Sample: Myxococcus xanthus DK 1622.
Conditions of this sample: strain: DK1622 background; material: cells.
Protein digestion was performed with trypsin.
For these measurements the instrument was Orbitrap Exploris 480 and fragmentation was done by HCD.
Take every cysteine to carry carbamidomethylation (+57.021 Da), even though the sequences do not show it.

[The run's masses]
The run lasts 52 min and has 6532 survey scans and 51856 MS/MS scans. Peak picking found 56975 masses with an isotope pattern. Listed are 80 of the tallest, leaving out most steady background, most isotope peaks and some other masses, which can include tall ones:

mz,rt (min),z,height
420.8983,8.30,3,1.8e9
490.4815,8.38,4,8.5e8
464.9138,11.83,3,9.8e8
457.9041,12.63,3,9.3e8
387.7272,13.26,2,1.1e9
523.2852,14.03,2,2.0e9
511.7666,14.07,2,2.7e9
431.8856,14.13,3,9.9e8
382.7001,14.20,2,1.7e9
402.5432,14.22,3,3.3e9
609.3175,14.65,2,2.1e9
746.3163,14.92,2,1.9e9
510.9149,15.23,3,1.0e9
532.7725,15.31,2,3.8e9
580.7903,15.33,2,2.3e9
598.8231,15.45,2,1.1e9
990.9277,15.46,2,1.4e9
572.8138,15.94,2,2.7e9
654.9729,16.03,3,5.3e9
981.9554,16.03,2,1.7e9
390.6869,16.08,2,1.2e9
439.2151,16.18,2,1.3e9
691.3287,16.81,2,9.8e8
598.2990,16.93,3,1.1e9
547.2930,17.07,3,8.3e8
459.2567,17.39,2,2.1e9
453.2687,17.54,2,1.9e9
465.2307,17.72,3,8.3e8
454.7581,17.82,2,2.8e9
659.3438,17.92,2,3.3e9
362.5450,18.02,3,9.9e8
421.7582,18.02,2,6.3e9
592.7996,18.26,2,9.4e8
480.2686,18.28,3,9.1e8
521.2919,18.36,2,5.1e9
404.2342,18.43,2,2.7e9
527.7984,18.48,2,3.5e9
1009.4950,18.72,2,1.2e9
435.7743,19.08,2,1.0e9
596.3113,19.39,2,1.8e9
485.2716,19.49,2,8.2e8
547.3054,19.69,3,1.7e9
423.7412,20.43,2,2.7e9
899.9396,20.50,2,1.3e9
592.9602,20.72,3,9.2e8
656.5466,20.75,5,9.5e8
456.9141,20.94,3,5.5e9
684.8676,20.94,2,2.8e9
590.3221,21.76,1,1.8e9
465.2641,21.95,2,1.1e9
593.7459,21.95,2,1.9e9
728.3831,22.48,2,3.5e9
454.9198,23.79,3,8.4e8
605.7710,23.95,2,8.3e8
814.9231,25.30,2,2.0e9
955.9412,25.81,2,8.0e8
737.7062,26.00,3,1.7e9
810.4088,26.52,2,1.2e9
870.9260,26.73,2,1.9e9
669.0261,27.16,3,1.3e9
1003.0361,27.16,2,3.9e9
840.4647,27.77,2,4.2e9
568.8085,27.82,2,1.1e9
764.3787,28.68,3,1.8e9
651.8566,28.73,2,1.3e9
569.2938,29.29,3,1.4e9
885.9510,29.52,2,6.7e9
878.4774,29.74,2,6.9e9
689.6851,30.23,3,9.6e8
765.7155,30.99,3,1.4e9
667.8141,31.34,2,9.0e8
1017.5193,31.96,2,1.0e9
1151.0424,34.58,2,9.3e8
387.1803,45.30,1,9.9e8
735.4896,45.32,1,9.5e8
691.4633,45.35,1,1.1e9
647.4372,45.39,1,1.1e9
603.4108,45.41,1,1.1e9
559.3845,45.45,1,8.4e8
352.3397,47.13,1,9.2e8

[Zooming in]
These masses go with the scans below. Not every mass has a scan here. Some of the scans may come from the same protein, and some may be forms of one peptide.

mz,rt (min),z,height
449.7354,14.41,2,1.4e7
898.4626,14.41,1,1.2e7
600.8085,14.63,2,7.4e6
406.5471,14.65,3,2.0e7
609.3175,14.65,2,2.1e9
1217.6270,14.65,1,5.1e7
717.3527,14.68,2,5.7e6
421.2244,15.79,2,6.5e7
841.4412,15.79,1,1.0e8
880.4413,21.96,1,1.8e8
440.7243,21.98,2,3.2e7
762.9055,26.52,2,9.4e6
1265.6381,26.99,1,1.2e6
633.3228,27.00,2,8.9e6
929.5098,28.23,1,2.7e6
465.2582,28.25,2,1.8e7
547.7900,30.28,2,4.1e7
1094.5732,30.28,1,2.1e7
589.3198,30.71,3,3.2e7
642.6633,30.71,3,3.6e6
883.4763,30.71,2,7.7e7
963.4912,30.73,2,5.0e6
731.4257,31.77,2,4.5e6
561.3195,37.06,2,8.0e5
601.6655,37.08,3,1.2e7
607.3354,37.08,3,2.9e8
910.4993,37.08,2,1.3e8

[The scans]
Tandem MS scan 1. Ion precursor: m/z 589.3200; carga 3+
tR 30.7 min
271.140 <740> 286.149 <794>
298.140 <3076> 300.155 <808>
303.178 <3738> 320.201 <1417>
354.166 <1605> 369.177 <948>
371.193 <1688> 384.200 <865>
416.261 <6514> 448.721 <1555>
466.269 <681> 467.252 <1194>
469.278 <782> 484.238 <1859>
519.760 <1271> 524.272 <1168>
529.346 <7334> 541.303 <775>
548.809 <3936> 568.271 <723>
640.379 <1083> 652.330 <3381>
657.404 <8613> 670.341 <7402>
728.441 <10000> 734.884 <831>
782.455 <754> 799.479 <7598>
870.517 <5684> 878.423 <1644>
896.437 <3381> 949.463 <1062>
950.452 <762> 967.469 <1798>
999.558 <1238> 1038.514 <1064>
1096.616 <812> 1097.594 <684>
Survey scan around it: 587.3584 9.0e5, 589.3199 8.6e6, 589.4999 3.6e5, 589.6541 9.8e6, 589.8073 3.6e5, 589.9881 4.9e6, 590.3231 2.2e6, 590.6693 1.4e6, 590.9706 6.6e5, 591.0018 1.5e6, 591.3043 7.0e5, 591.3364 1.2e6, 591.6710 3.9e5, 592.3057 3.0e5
Fragment assignments:
* 303.178 = y2
* 416.261 = y3
* 529.346 = y4
* 657.404 = y5
* 728.441 = y6
* 799.479 = y7
* 870.517 = y8
* 999.558 = y9
* 1096.616 = y10
* 548.809 = y10++
* 371.193 = b3
* 541.303 = b5
* 670.341 = b6
* 896.437 = b8
* 967.469 = b9
* 1038.514 = b10
* 286.149 = y2-NH3
* 640.379 = y5-NH3
* 782.455 = y7-NH3
* 354.166 = b3-NH3
* 466.269 = b4-H2O
* 467.252 = b4-NH3
* 524.272 = b5-NH3
* 652.330 = b6-H2O
* 878.423 = b8-H2O
* 949.463 = b9-H2O
* 950.452 = b9-NH3
* 271.140 = int. AAQ
* 298.140 = int. PEA
* 300.155 = int. ELG
* 369.177 = int. PEAA
* 568.271 = int. PEAAAQ
Leading candidate: QLELGEPEAAAQLLQR
Assignment confidence: very strong, 99%

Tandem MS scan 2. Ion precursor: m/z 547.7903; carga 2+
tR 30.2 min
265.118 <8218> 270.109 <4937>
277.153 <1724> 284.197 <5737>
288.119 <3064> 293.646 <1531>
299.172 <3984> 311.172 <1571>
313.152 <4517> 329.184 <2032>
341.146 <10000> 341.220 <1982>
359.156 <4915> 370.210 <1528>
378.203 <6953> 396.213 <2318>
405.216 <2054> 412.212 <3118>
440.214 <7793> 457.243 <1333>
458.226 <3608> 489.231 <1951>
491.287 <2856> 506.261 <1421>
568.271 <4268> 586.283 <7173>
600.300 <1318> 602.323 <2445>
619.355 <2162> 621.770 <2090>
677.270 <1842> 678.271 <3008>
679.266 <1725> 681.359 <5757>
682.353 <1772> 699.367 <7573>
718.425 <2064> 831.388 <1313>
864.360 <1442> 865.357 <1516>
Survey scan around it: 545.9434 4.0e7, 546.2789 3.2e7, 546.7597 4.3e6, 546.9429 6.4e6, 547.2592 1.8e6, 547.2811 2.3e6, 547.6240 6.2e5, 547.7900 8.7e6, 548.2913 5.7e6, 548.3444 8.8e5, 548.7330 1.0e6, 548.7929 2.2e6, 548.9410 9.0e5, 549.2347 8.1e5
Fragment assignments:
* 396.213 = y3
* 288.119 = b3
* 359.156 = b4
* 458.226 = b5
* 586.283 = b6
* 699.367 = b7
* 378.203 = y3-H2O
* 491.287 = y4-H2O
* 270.109 = b3-H2O
* 341.146 = b4-H2O
* 440.214 = b5-H2O
* 568.271 = b6-H2O
* 681.359 = b7-H2O
* 265.118 = int. YT
* 277.153 = int. IY
* 299.172 = int. AVQ
* 329.184 = int. SAAV
* 341.220 = int. VQI
* 370.210 = int. AAVQ
* 405.216 = int. QIY
* 506.261 = int. QIYT
Leading candidate: ESAAVQIYTL
Assignment confidence: very strong, 99%

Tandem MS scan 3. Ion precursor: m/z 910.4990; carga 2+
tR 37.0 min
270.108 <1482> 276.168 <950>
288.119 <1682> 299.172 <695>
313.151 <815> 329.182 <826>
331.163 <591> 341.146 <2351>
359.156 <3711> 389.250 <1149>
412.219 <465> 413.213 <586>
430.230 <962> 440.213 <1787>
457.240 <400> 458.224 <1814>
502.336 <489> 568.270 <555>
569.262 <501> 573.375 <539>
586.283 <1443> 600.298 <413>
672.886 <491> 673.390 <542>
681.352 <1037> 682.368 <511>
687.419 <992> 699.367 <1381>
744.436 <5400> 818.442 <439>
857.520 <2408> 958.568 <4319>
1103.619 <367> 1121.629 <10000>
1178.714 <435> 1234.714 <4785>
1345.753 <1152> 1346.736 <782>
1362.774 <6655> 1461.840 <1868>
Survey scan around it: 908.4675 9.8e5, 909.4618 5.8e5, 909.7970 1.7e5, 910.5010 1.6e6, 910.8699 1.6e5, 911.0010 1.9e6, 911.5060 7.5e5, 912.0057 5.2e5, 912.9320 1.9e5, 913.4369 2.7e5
Relative to scan 2, the neutral mass is about 725.42 Da heavier. The peaks in common include that scan's b3, b4, b5, b6 and b7. Shifted by that mass: scan 2's y3 to 1121.629 (y10 here).
Fragment assignments:
* 276.168 = y2
* 389.250 = y3
* 502.336 = y4
* 573.375 = y5
* 687.419 = y6
* 744.436 = y7
* 857.520 = y8
* 958.568 = y9
* 1121.629 = y10
* 1234.714 = y11
* 1362.774 = y12
* 1461.840 = y13
* 288.119 = b3
* 359.156 = b4
* 458.224 = b5
* 586.283 = b6
* 699.367 = b7
* 1103.619 = y10-H2O
* 1345.753 = y12-NH3
* 672.886 = y12-H2O++
* 270.108 = b3-H2O
* 341.146 = b4-H2O
* 440.213 = b5-H2O
* 568.270 = b6-H2O
* 681.352 = b7-H2O
* 331.163 = a4
* 430.230 = a5
* 299.172 = int. AVQ
* 329.182 = int. SAAV
* 673.390 = y12-H2O++ 13C
Leading candidate: ESAAVQIYTLGNALLTR
Assignment confidence: very strong, 99%

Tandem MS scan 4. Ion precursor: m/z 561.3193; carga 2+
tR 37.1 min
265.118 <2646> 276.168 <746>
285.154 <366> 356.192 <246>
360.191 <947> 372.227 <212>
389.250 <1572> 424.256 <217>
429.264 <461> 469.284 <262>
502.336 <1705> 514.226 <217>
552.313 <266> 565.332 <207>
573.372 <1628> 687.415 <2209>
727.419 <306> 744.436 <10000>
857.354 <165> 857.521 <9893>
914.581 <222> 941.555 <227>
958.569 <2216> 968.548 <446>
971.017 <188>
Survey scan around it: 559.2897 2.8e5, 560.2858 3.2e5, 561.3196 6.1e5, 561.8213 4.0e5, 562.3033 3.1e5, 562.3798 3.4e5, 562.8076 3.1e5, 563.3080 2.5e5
Against scan 3, the neutral mass is about 698.36 Da lighter. The two peak together, so the shorter may have broken off the longer in the ion source. Shared peaks include scan 3's y2, y3, y4, y5, y6, y7, y8 and y9.
Fragment assignments:
* 276.168 = y2
* 389.250 = y3
* 502.336 = y4
* 573.372 = y5
* 687.415 = y6
* 744.436 = y7
* 857.521 = y8
* 429.264 = y8++
* 958.569 = y9
* 265.118 = b2
* 372.227 = y3-NH3
* 360.191 = b3-H2O
* 552.313 = precursor-H2O++
* 285.154 = int. LGN
* 356.192 = int. LGNA
Leading candidate: YTLGNALLTR
Assignment confidence: very strong, 99%

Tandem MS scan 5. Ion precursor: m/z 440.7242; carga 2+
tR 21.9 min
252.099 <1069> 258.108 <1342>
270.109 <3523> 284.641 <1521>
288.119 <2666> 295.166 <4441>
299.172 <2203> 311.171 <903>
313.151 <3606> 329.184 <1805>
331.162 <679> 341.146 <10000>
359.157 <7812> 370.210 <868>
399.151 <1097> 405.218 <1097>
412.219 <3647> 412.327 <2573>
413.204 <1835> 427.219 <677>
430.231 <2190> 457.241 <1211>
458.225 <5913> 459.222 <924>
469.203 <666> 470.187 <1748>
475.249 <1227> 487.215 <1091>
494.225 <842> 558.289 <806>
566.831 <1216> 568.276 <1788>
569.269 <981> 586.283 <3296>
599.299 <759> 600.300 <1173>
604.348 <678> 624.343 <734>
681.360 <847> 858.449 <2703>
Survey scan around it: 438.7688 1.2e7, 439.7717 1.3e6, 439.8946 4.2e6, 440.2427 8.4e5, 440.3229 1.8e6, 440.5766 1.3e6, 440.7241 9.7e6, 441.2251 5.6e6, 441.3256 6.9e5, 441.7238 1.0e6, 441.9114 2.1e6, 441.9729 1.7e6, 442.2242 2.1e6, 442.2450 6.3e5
Against scan 2, the neutral mass is about 214.13 Da lighter. The peaks in common include scan 2's b3, b4, b5 and b6.
Fragment assignments:
* 295.166 = y2
* 288.119 = b3
* 359.157 = b4
* 458.225 = b5
* 586.283 = b6
* 270.109 = b3-H2O
* 341.146 = b4-H2O
* 568.276 = b6-H2O
* 681.360 = b7-H2O
* 331.162 = a4
* 430.231 = a5
* 558.289 = a6
* 299.172 = int. AVQ
* 329.184 = int. SAAV
* 370.210 = int. AAVQ
Leading candidate: ESAAVQIY
Assignment confidence: strong, 95%

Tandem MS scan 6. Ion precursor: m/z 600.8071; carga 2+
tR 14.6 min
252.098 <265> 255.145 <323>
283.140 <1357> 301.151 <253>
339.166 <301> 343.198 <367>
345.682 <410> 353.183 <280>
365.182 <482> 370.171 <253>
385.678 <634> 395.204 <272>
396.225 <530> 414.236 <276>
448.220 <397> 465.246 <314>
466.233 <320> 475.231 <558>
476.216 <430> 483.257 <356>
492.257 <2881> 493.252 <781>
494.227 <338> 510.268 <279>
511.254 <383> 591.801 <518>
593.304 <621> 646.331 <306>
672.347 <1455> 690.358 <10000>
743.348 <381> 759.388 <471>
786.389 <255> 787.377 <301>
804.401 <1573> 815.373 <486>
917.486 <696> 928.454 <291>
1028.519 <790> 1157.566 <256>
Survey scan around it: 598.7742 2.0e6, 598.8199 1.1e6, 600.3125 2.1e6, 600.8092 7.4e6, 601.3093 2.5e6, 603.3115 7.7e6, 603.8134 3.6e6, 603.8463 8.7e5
Fragment assignments:
* 395.204 = y3
* 492.257 = y4
* 593.304 = y5
* 690.358 = y6
* 345.682 = y6++
* 804.401 = y7
* 917.486 = y8
* 1028.519 = y9
* 511.254 = b5
* 475.231 = y4-NH3
* 672.347 = y6-H2O
* 786.389 = y7-H2O
* 787.377 = y7-NH3
* 494.227 = b5-NH3
* 483.257 = a5
* 591.801 = precursor-H2O++
* 339.166 = int. Q[Ammonia-loss]LN
* 353.183 = int. PTPG
Leading candidate: ATQ[Ammonia-loss]LNPTPGYR
Assignment confidence: very weak, 25%
Other contenders: ATQLN[Ammonia-loss]PTPGYR - very weak, 10%; other - moderate, 65%
Localization is not certain.

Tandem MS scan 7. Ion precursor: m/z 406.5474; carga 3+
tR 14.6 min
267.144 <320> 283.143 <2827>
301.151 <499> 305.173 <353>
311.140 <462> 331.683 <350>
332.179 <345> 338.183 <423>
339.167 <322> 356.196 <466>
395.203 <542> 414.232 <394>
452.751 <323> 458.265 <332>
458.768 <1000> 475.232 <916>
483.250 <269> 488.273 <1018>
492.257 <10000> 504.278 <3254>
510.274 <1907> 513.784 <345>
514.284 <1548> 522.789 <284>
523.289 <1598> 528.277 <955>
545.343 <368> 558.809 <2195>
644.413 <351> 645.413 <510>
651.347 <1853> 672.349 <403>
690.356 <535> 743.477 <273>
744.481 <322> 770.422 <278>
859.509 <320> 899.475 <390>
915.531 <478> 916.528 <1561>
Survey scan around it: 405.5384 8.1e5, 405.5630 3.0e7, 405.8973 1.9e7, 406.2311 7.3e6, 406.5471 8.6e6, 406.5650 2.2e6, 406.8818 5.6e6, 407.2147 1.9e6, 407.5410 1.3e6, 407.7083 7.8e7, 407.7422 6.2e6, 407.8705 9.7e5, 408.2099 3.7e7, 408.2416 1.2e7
Fragment assignments:
* 338.183 = y2
* 395.203 = y3
* 492.257 = y4
* 690.356 = y6
* 301.151 = b3
* 414.232 = b4
* 528.277 = b5
* 475.232 = y4-NH3
* 672.349 = y6-H2O
* 899.475 = y8-H2O
* 283.143 = b3-H2O
Leading candidate: ATQLNPTPGYR
Assignment confidence: very strong, 99%

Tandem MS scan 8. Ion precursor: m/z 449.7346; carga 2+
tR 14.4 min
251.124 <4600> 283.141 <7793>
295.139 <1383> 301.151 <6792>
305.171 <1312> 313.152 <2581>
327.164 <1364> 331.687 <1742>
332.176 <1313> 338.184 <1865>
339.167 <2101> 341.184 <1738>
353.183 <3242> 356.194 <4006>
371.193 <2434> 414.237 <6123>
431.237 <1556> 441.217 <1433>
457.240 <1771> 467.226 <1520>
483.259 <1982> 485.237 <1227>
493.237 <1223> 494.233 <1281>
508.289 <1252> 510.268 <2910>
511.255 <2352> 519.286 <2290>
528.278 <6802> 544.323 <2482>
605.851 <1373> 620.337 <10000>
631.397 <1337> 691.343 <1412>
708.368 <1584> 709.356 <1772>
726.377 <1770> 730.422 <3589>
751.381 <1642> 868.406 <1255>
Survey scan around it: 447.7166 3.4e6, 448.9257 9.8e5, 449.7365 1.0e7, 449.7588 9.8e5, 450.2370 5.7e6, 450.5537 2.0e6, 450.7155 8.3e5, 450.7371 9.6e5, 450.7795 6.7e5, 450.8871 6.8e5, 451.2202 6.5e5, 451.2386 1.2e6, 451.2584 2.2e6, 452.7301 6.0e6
Compared with scan 7, this peptide measures about 319.17 Da lighter. Recurring here: scan 7's b3, b4 and b5. Moved by the same mass: scan 7's y6 to 371.193 (y4 here).
Fragment assignments:
* 371.193 = y4
* 485.237 = y5
* 301.151 = b3
* 414.237 = b4
* 528.278 = b5
* 726.377 = b7
* 353.183 = y4-H2O
* 467.226 = y5-H2O
* 283.141 = b3-H2O
* 510.268 = b5-H2O
* 511.255 = b5-NH3
* 708.368 = b7-H2O
* 709.356 = b7-NH3
* 295.139 = int. NPT-H2O
* 313.152 = int. NPT
* 356.194 = int. QLN
* 457.240 = int. TQLN
Leading candidate: ATQLNPTPG
Assignment confidence: very strong, 98%

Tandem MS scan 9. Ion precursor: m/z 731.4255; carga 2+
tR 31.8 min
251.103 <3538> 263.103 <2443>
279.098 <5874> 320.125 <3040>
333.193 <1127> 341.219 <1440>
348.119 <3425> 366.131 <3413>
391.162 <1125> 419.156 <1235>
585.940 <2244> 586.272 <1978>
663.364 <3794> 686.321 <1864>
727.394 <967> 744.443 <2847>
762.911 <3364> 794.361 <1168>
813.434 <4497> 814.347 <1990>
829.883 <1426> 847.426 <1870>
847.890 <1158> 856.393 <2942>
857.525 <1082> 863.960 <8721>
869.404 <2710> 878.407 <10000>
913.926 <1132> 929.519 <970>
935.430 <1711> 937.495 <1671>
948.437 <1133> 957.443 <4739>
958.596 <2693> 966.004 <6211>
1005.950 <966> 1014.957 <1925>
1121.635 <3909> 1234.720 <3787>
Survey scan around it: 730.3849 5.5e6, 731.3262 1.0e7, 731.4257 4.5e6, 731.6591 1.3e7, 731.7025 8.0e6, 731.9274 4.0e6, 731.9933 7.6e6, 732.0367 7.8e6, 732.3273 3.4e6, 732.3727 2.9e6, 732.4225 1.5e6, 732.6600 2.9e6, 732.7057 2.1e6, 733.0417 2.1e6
Against scan 3, the neutral mass is about 358.15 Da lighter. Recurring here: scan 3's y7, y8, y10 and y11. Moved by the same mass: that scan's b7 to 341.219 (b3 here).
Fragment assignments:
* 744.443 = y7
* 857.525 = y8
* 1121.635 = y10
* 1234.720 = y11
* 341.219 = b3
Leading candidate: VQIYTLGNALLTR
Assignment confidence: moderate, 80%
Other contenders: other - very weak, 20%

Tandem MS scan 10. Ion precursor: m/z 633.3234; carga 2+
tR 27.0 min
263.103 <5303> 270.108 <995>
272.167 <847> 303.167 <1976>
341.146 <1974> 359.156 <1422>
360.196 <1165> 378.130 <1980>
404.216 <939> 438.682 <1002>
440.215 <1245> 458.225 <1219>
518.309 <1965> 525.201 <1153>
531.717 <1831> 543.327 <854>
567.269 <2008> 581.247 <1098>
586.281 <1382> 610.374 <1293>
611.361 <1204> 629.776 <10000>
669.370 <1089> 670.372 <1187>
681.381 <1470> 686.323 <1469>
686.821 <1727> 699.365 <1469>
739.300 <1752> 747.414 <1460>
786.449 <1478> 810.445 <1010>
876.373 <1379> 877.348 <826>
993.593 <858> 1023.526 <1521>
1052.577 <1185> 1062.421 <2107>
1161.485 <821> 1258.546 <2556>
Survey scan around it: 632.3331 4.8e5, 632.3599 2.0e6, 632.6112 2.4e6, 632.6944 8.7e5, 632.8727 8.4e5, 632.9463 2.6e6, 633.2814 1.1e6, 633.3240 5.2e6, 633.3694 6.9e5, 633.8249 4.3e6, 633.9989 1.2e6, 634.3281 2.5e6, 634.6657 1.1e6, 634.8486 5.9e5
Relative to scan 2, the neutral mass is about 171.07 Da heavier. Shared peaks include scan 2's b4, b5, b6 and b7. Moved by the same mass: that scan's y3 to 567.269 (y5 here).
Fragment assignments:
* 303.167 = y3
* 404.216 = y4
* 567.269 = y5
* 359.156 = b4
* 458.225 = b5
* 586.281 = b6
* 699.365 = b7
* 270.108 = b3-H2O
* 341.146 = b4-H2O
* 440.215 = b5-H2O
Leading candidate: ESAAVQIYTLGN
Assignment confidence: very strong, 99%

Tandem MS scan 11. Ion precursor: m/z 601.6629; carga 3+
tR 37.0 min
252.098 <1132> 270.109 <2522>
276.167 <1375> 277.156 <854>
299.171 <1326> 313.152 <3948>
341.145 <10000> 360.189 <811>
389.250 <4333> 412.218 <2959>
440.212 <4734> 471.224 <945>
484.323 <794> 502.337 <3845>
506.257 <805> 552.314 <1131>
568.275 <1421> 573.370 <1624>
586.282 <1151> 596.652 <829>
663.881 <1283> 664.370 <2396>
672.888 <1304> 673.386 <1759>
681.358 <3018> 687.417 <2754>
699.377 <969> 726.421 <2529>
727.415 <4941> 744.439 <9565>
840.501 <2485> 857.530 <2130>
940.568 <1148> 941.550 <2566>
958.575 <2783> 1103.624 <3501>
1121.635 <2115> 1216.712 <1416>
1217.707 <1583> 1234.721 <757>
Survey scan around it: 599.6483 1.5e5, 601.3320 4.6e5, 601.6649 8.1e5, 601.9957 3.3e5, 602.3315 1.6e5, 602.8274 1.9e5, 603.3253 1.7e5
Fragment assignments: -
Leading candidate: no confident match

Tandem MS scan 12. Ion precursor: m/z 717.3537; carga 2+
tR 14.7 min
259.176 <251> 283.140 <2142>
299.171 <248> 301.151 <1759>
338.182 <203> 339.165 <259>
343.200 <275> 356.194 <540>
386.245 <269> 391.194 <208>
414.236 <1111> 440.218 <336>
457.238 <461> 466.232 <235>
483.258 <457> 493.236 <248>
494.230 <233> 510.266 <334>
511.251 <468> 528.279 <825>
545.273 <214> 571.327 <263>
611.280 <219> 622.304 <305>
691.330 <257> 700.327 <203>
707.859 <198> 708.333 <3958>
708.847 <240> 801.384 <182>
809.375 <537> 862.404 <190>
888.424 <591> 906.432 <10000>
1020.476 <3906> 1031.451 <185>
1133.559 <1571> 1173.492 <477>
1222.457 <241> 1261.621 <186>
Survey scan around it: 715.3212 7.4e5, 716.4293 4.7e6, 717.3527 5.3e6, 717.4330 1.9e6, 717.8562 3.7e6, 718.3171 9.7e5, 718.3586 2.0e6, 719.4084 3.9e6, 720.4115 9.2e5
Against scan 7, the neutral mass is about 216.07 Da heavier. Recurring here: that scan's b3, b4 and b5. Shifted by that mass: that scan's y3 to 611.280 (y5 here), y4 to 708.333 (y6 here), y6 to 906.432 (y8 here).
Fragment assignments:
* 391.194 = y3
* 611.280 = y5
* 708.333 = y6
* 809.375 = y7
* 906.432 = y8
* 1020.476 = y9
* 1133.559 = y10
* 1261.621 = y11
* 301.151 = b3
* 414.236 = b4
* 528.279 = b5
* 888.424 = y8-H2O
* 622.304 = y11-H2O++
* 283.140 = b3-H2O
* 510.266 = b5-H2O
* 511.251 = b5-NH3
* 708.847 = precursor-NH3++
* 343.200 = int. TQL
* 356.194 = int. QLN
* 457.238 = int. TQLN
Leading candidate: ATQLNPTPGYRES
Assignment confidence: very strong, 99%

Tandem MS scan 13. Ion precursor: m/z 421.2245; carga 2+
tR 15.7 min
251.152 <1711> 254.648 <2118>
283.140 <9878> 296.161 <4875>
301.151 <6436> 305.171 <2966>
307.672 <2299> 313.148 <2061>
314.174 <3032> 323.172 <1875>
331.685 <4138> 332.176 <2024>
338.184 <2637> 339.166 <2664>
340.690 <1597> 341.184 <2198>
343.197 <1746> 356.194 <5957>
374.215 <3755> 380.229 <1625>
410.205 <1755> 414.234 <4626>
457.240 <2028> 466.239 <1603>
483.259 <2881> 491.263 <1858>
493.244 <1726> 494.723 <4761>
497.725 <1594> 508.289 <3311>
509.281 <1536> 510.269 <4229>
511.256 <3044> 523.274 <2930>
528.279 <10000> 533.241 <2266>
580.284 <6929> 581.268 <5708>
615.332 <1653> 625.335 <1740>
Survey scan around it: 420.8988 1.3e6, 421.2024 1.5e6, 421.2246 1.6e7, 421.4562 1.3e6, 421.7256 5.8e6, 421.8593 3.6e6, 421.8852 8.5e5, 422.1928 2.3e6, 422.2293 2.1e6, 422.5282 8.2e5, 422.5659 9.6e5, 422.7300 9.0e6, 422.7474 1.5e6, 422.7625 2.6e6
Compared with scan 8, the neutral mass is about 57.02 Da lighter. Recurring here: that scan's b3, b4 and b5. Moved by the same mass: that scan's y4 to 314.174 (y3 here).
Fragment assignments:
* 314.174 = y3
* 301.151 = b3
* 414.234 = b4
* 528.279 = b5
* 625.335 = b6
* 296.161 = y3-H2O
* 410.205 = y4-H2O
* 283.140 = b3-H2O
* 510.269 = b5-H2O
* 511.256 = b5-NH3
* 343.197 = int. TQL
* 356.194 = int. QLN
* 457.240 = int. TQLN
Leading candidate: ATQLNPTP
Assignment confidence: strong, 90%

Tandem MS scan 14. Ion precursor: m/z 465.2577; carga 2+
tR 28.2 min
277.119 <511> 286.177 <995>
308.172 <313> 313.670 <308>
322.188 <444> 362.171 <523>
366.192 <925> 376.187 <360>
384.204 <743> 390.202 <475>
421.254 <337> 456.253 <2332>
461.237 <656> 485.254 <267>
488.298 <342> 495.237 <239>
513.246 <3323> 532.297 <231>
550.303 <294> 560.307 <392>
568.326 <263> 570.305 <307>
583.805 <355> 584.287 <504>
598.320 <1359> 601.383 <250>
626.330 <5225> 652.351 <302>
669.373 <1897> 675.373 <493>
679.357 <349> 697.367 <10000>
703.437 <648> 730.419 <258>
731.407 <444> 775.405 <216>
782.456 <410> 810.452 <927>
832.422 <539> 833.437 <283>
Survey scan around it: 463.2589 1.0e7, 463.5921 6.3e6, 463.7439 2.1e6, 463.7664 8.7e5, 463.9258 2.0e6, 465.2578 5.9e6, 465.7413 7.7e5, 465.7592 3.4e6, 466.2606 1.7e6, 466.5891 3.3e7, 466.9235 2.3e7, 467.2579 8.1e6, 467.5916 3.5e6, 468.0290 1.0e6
Fragment assignments:
* 384.204 = b3
* 513.246 = b4
* 626.330 = b5
* 313.670 = b5++
* 697.367 = b6
* 810.452 = b7
* 286.177 = y3-H2O
* 675.373 = y6-H2O
* 366.192 = b3-H2O
* 495.237 = b4-H2O
* 679.357 = b6-H2O
* 485.254 = a4
* 669.373 = a6
* 782.456 = a7
* 456.253 = precursor-H2O++
* 277.119 = int. FE
* 376.187 = int. VFE
* 390.202 = int. FEL
* 461.237 = int. FELA
Leading candidate: HVFELALT
Assignment confidence: strong, 95%

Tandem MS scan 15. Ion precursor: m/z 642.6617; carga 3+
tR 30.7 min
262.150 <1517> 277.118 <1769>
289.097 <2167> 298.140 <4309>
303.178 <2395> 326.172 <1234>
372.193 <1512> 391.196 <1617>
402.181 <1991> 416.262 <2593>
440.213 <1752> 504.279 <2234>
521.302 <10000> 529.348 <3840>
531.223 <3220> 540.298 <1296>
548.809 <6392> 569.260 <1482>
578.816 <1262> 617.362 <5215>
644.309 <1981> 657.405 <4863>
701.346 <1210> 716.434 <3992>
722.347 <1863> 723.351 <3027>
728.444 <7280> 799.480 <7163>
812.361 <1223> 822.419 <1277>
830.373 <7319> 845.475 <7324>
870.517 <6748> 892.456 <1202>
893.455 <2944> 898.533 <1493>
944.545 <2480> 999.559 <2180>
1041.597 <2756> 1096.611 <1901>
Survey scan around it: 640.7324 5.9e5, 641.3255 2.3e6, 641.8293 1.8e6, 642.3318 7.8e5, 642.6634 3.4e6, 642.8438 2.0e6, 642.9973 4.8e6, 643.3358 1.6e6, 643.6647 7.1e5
Against scan 1, the neutral mass is about 160.03 Da heavier. The two peak together, so the shorter may have broken off the longer in the ion source. The peaks in common include scan 1's y4, y5, y6, y7, y8, y9, y10 and y10++. Shifted by that mass: scan 1's b3 to 531.223 (b4 here), b6 to 830.373 (b7 here).
Fragment assignments:
* 303.178 = y2
* 416.262 = y3
* 529.348 = y4
* 657.405 = y5
* 728.444 = y6
* 799.480 = y7
* 870.517 = y8
* 999.559 = y9
* 1096.611 = y10
* 548.809 = y10++
* 289.097 = b2
* 402.181 = b3
* 531.223 = b4
* 644.309 = b5
* 830.373 = b7
* 540.298 = y10-NH3++
* 812.361 = b7-H2O
* 298.140 = int. PEA
* 440.213 = int. PEAAA
Leading candidate: CQLELGEPEAAAQLLQR
Assignment confidence: very strong, 99%

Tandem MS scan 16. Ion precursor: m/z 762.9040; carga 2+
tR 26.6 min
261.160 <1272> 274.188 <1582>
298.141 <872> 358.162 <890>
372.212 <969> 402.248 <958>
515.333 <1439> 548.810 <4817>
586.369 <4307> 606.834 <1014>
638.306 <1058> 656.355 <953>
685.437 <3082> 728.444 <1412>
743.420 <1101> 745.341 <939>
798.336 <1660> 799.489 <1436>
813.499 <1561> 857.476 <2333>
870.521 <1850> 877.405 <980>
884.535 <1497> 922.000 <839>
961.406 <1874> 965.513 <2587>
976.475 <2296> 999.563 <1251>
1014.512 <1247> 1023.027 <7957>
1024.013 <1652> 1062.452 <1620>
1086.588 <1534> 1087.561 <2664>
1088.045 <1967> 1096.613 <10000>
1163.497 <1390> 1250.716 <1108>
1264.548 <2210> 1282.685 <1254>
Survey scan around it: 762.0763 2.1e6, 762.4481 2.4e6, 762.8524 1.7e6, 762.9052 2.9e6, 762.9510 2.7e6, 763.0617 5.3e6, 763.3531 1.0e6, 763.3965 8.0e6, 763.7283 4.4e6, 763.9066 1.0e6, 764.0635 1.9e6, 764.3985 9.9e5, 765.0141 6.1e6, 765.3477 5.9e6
Against scan 1, this peptide measures about 241.14 Da lighter. The peaks in common include that scan's y6, y7, y8, y9, y10 and y10++.
Fragment assignments:
* 728.444 = y6
* 799.489 = y7
* 870.521 = y8
* 999.563 = y9
* 1096.613 = y10
* 548.810 = y10++
* 1282.685 = y12
* 298.141 = int. PEA
Leading candidate: ELGEPEAAAQLLQR
Assignment confidence: strong, 90%

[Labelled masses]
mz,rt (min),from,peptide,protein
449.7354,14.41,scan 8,ATQLNPTPG,Tetratricopeptide repeat protein (Q1D7F6)
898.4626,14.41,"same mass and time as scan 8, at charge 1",ATQLNPTPG,Tetratricopeptide repeat protein (Q1D7F6)
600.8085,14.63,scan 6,ATQ[Ammonia-loss]LNPTPGYR (only a guess),"Tetratricopeptide repeat protein (Q1D7F6), if the peptide is right"
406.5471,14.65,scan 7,ATQLNPTPGYR,Tetratricopeptide repeat protein (Q1D7F6)
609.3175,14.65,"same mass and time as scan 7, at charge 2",ATQLNPTPGYR,Tetratricopeptide repeat protein (Q1D7F6)
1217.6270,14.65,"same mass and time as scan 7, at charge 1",ATQLNPTPGYR,Tetratricopeptide repeat protein (Q1D7F6)
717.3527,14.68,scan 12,ATQLNPTPGYRES,Tetratricopeptide repeat protein (Q1D7F6)
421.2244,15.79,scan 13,ATQLNPTP,Tetratricopeptide repeat protein (Q1D7F6)
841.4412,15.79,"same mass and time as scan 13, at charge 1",ATQLNPTP,Tetratricopeptide repeat protein (Q1D7F6)
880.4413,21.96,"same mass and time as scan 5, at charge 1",ESAAVQIY,Tetratricopeptide repeat protein (Q1D7F6)
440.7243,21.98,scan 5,ESAAVQIY,Tetratricopeptide repeat protein (Q1D7F6)
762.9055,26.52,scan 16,ELGEPEAAAQLLQR,Tetratricopeptide repeat protein (Q1D7F6)
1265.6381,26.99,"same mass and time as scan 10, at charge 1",ESAAVQIYTLGN,Tetratricopeptide repeat protein (Q1D7F6)
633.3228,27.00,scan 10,ESAAVQIYTLGN,Tetratricopeptide repeat protein (Q1D7F6)
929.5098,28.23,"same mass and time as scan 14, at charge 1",HVFELALT,Tetratricopeptide repeat protein (Q1D7F6)
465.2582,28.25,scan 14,HVFELALT,Tetratricopeptide repeat protein (Q1D7F6)
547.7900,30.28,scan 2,ESAAVQIYTL,Tetratricopeptide repeat protein (Q1D7F6)
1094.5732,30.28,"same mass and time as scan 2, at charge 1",ESAAVQIYTL,Tetratricopeptide repeat protein (Q1D7F6)
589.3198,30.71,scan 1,QLELGEPEAAAQLLQR,Tetratricopeptide repeat protein (Q1D7F6)
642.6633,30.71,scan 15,CQLELGEPEAAAQLLQR,Tetratricopeptide repeat protein (Q1D7F6)
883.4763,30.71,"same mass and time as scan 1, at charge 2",QLELGEPEAAAQLLQR,Tetratricopeptide repeat protein (Q1D7F6)
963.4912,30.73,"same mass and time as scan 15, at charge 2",CQLELGEPEAAAQLLQR,Tetratricopeptide repeat protein (Q1D7F6)
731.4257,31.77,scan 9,VQIYTLGNALLTR (uncertain),"Tetratricopeptide repeat protein (Q1D7F6), if the peptide is right"
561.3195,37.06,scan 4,YTLGNALLTR,Tetratricopeptide repeat protein (Q1D7F6)
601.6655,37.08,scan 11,unassigned,-
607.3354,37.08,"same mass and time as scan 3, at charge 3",ESAAVQIYTLGNALLTR,Tetratricopeptide repeat protein (Q1D7F6)
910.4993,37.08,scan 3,ESAAVQIYTLGNALLTR,Tetratricopeptide repeat protein (Q1D7F6)

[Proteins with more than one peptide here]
- Scans 1, 2, 3, 4, 5, 7, 8, 10, 12, 13, 14, 15 and 16: 13 peptides of Tetratricopeptide repeat protein (MXAN_3218, Q1D7F6). These scans cover residues 82-126 and 141-148 of its 188 residues. Scans 6 and 9 may belong here too.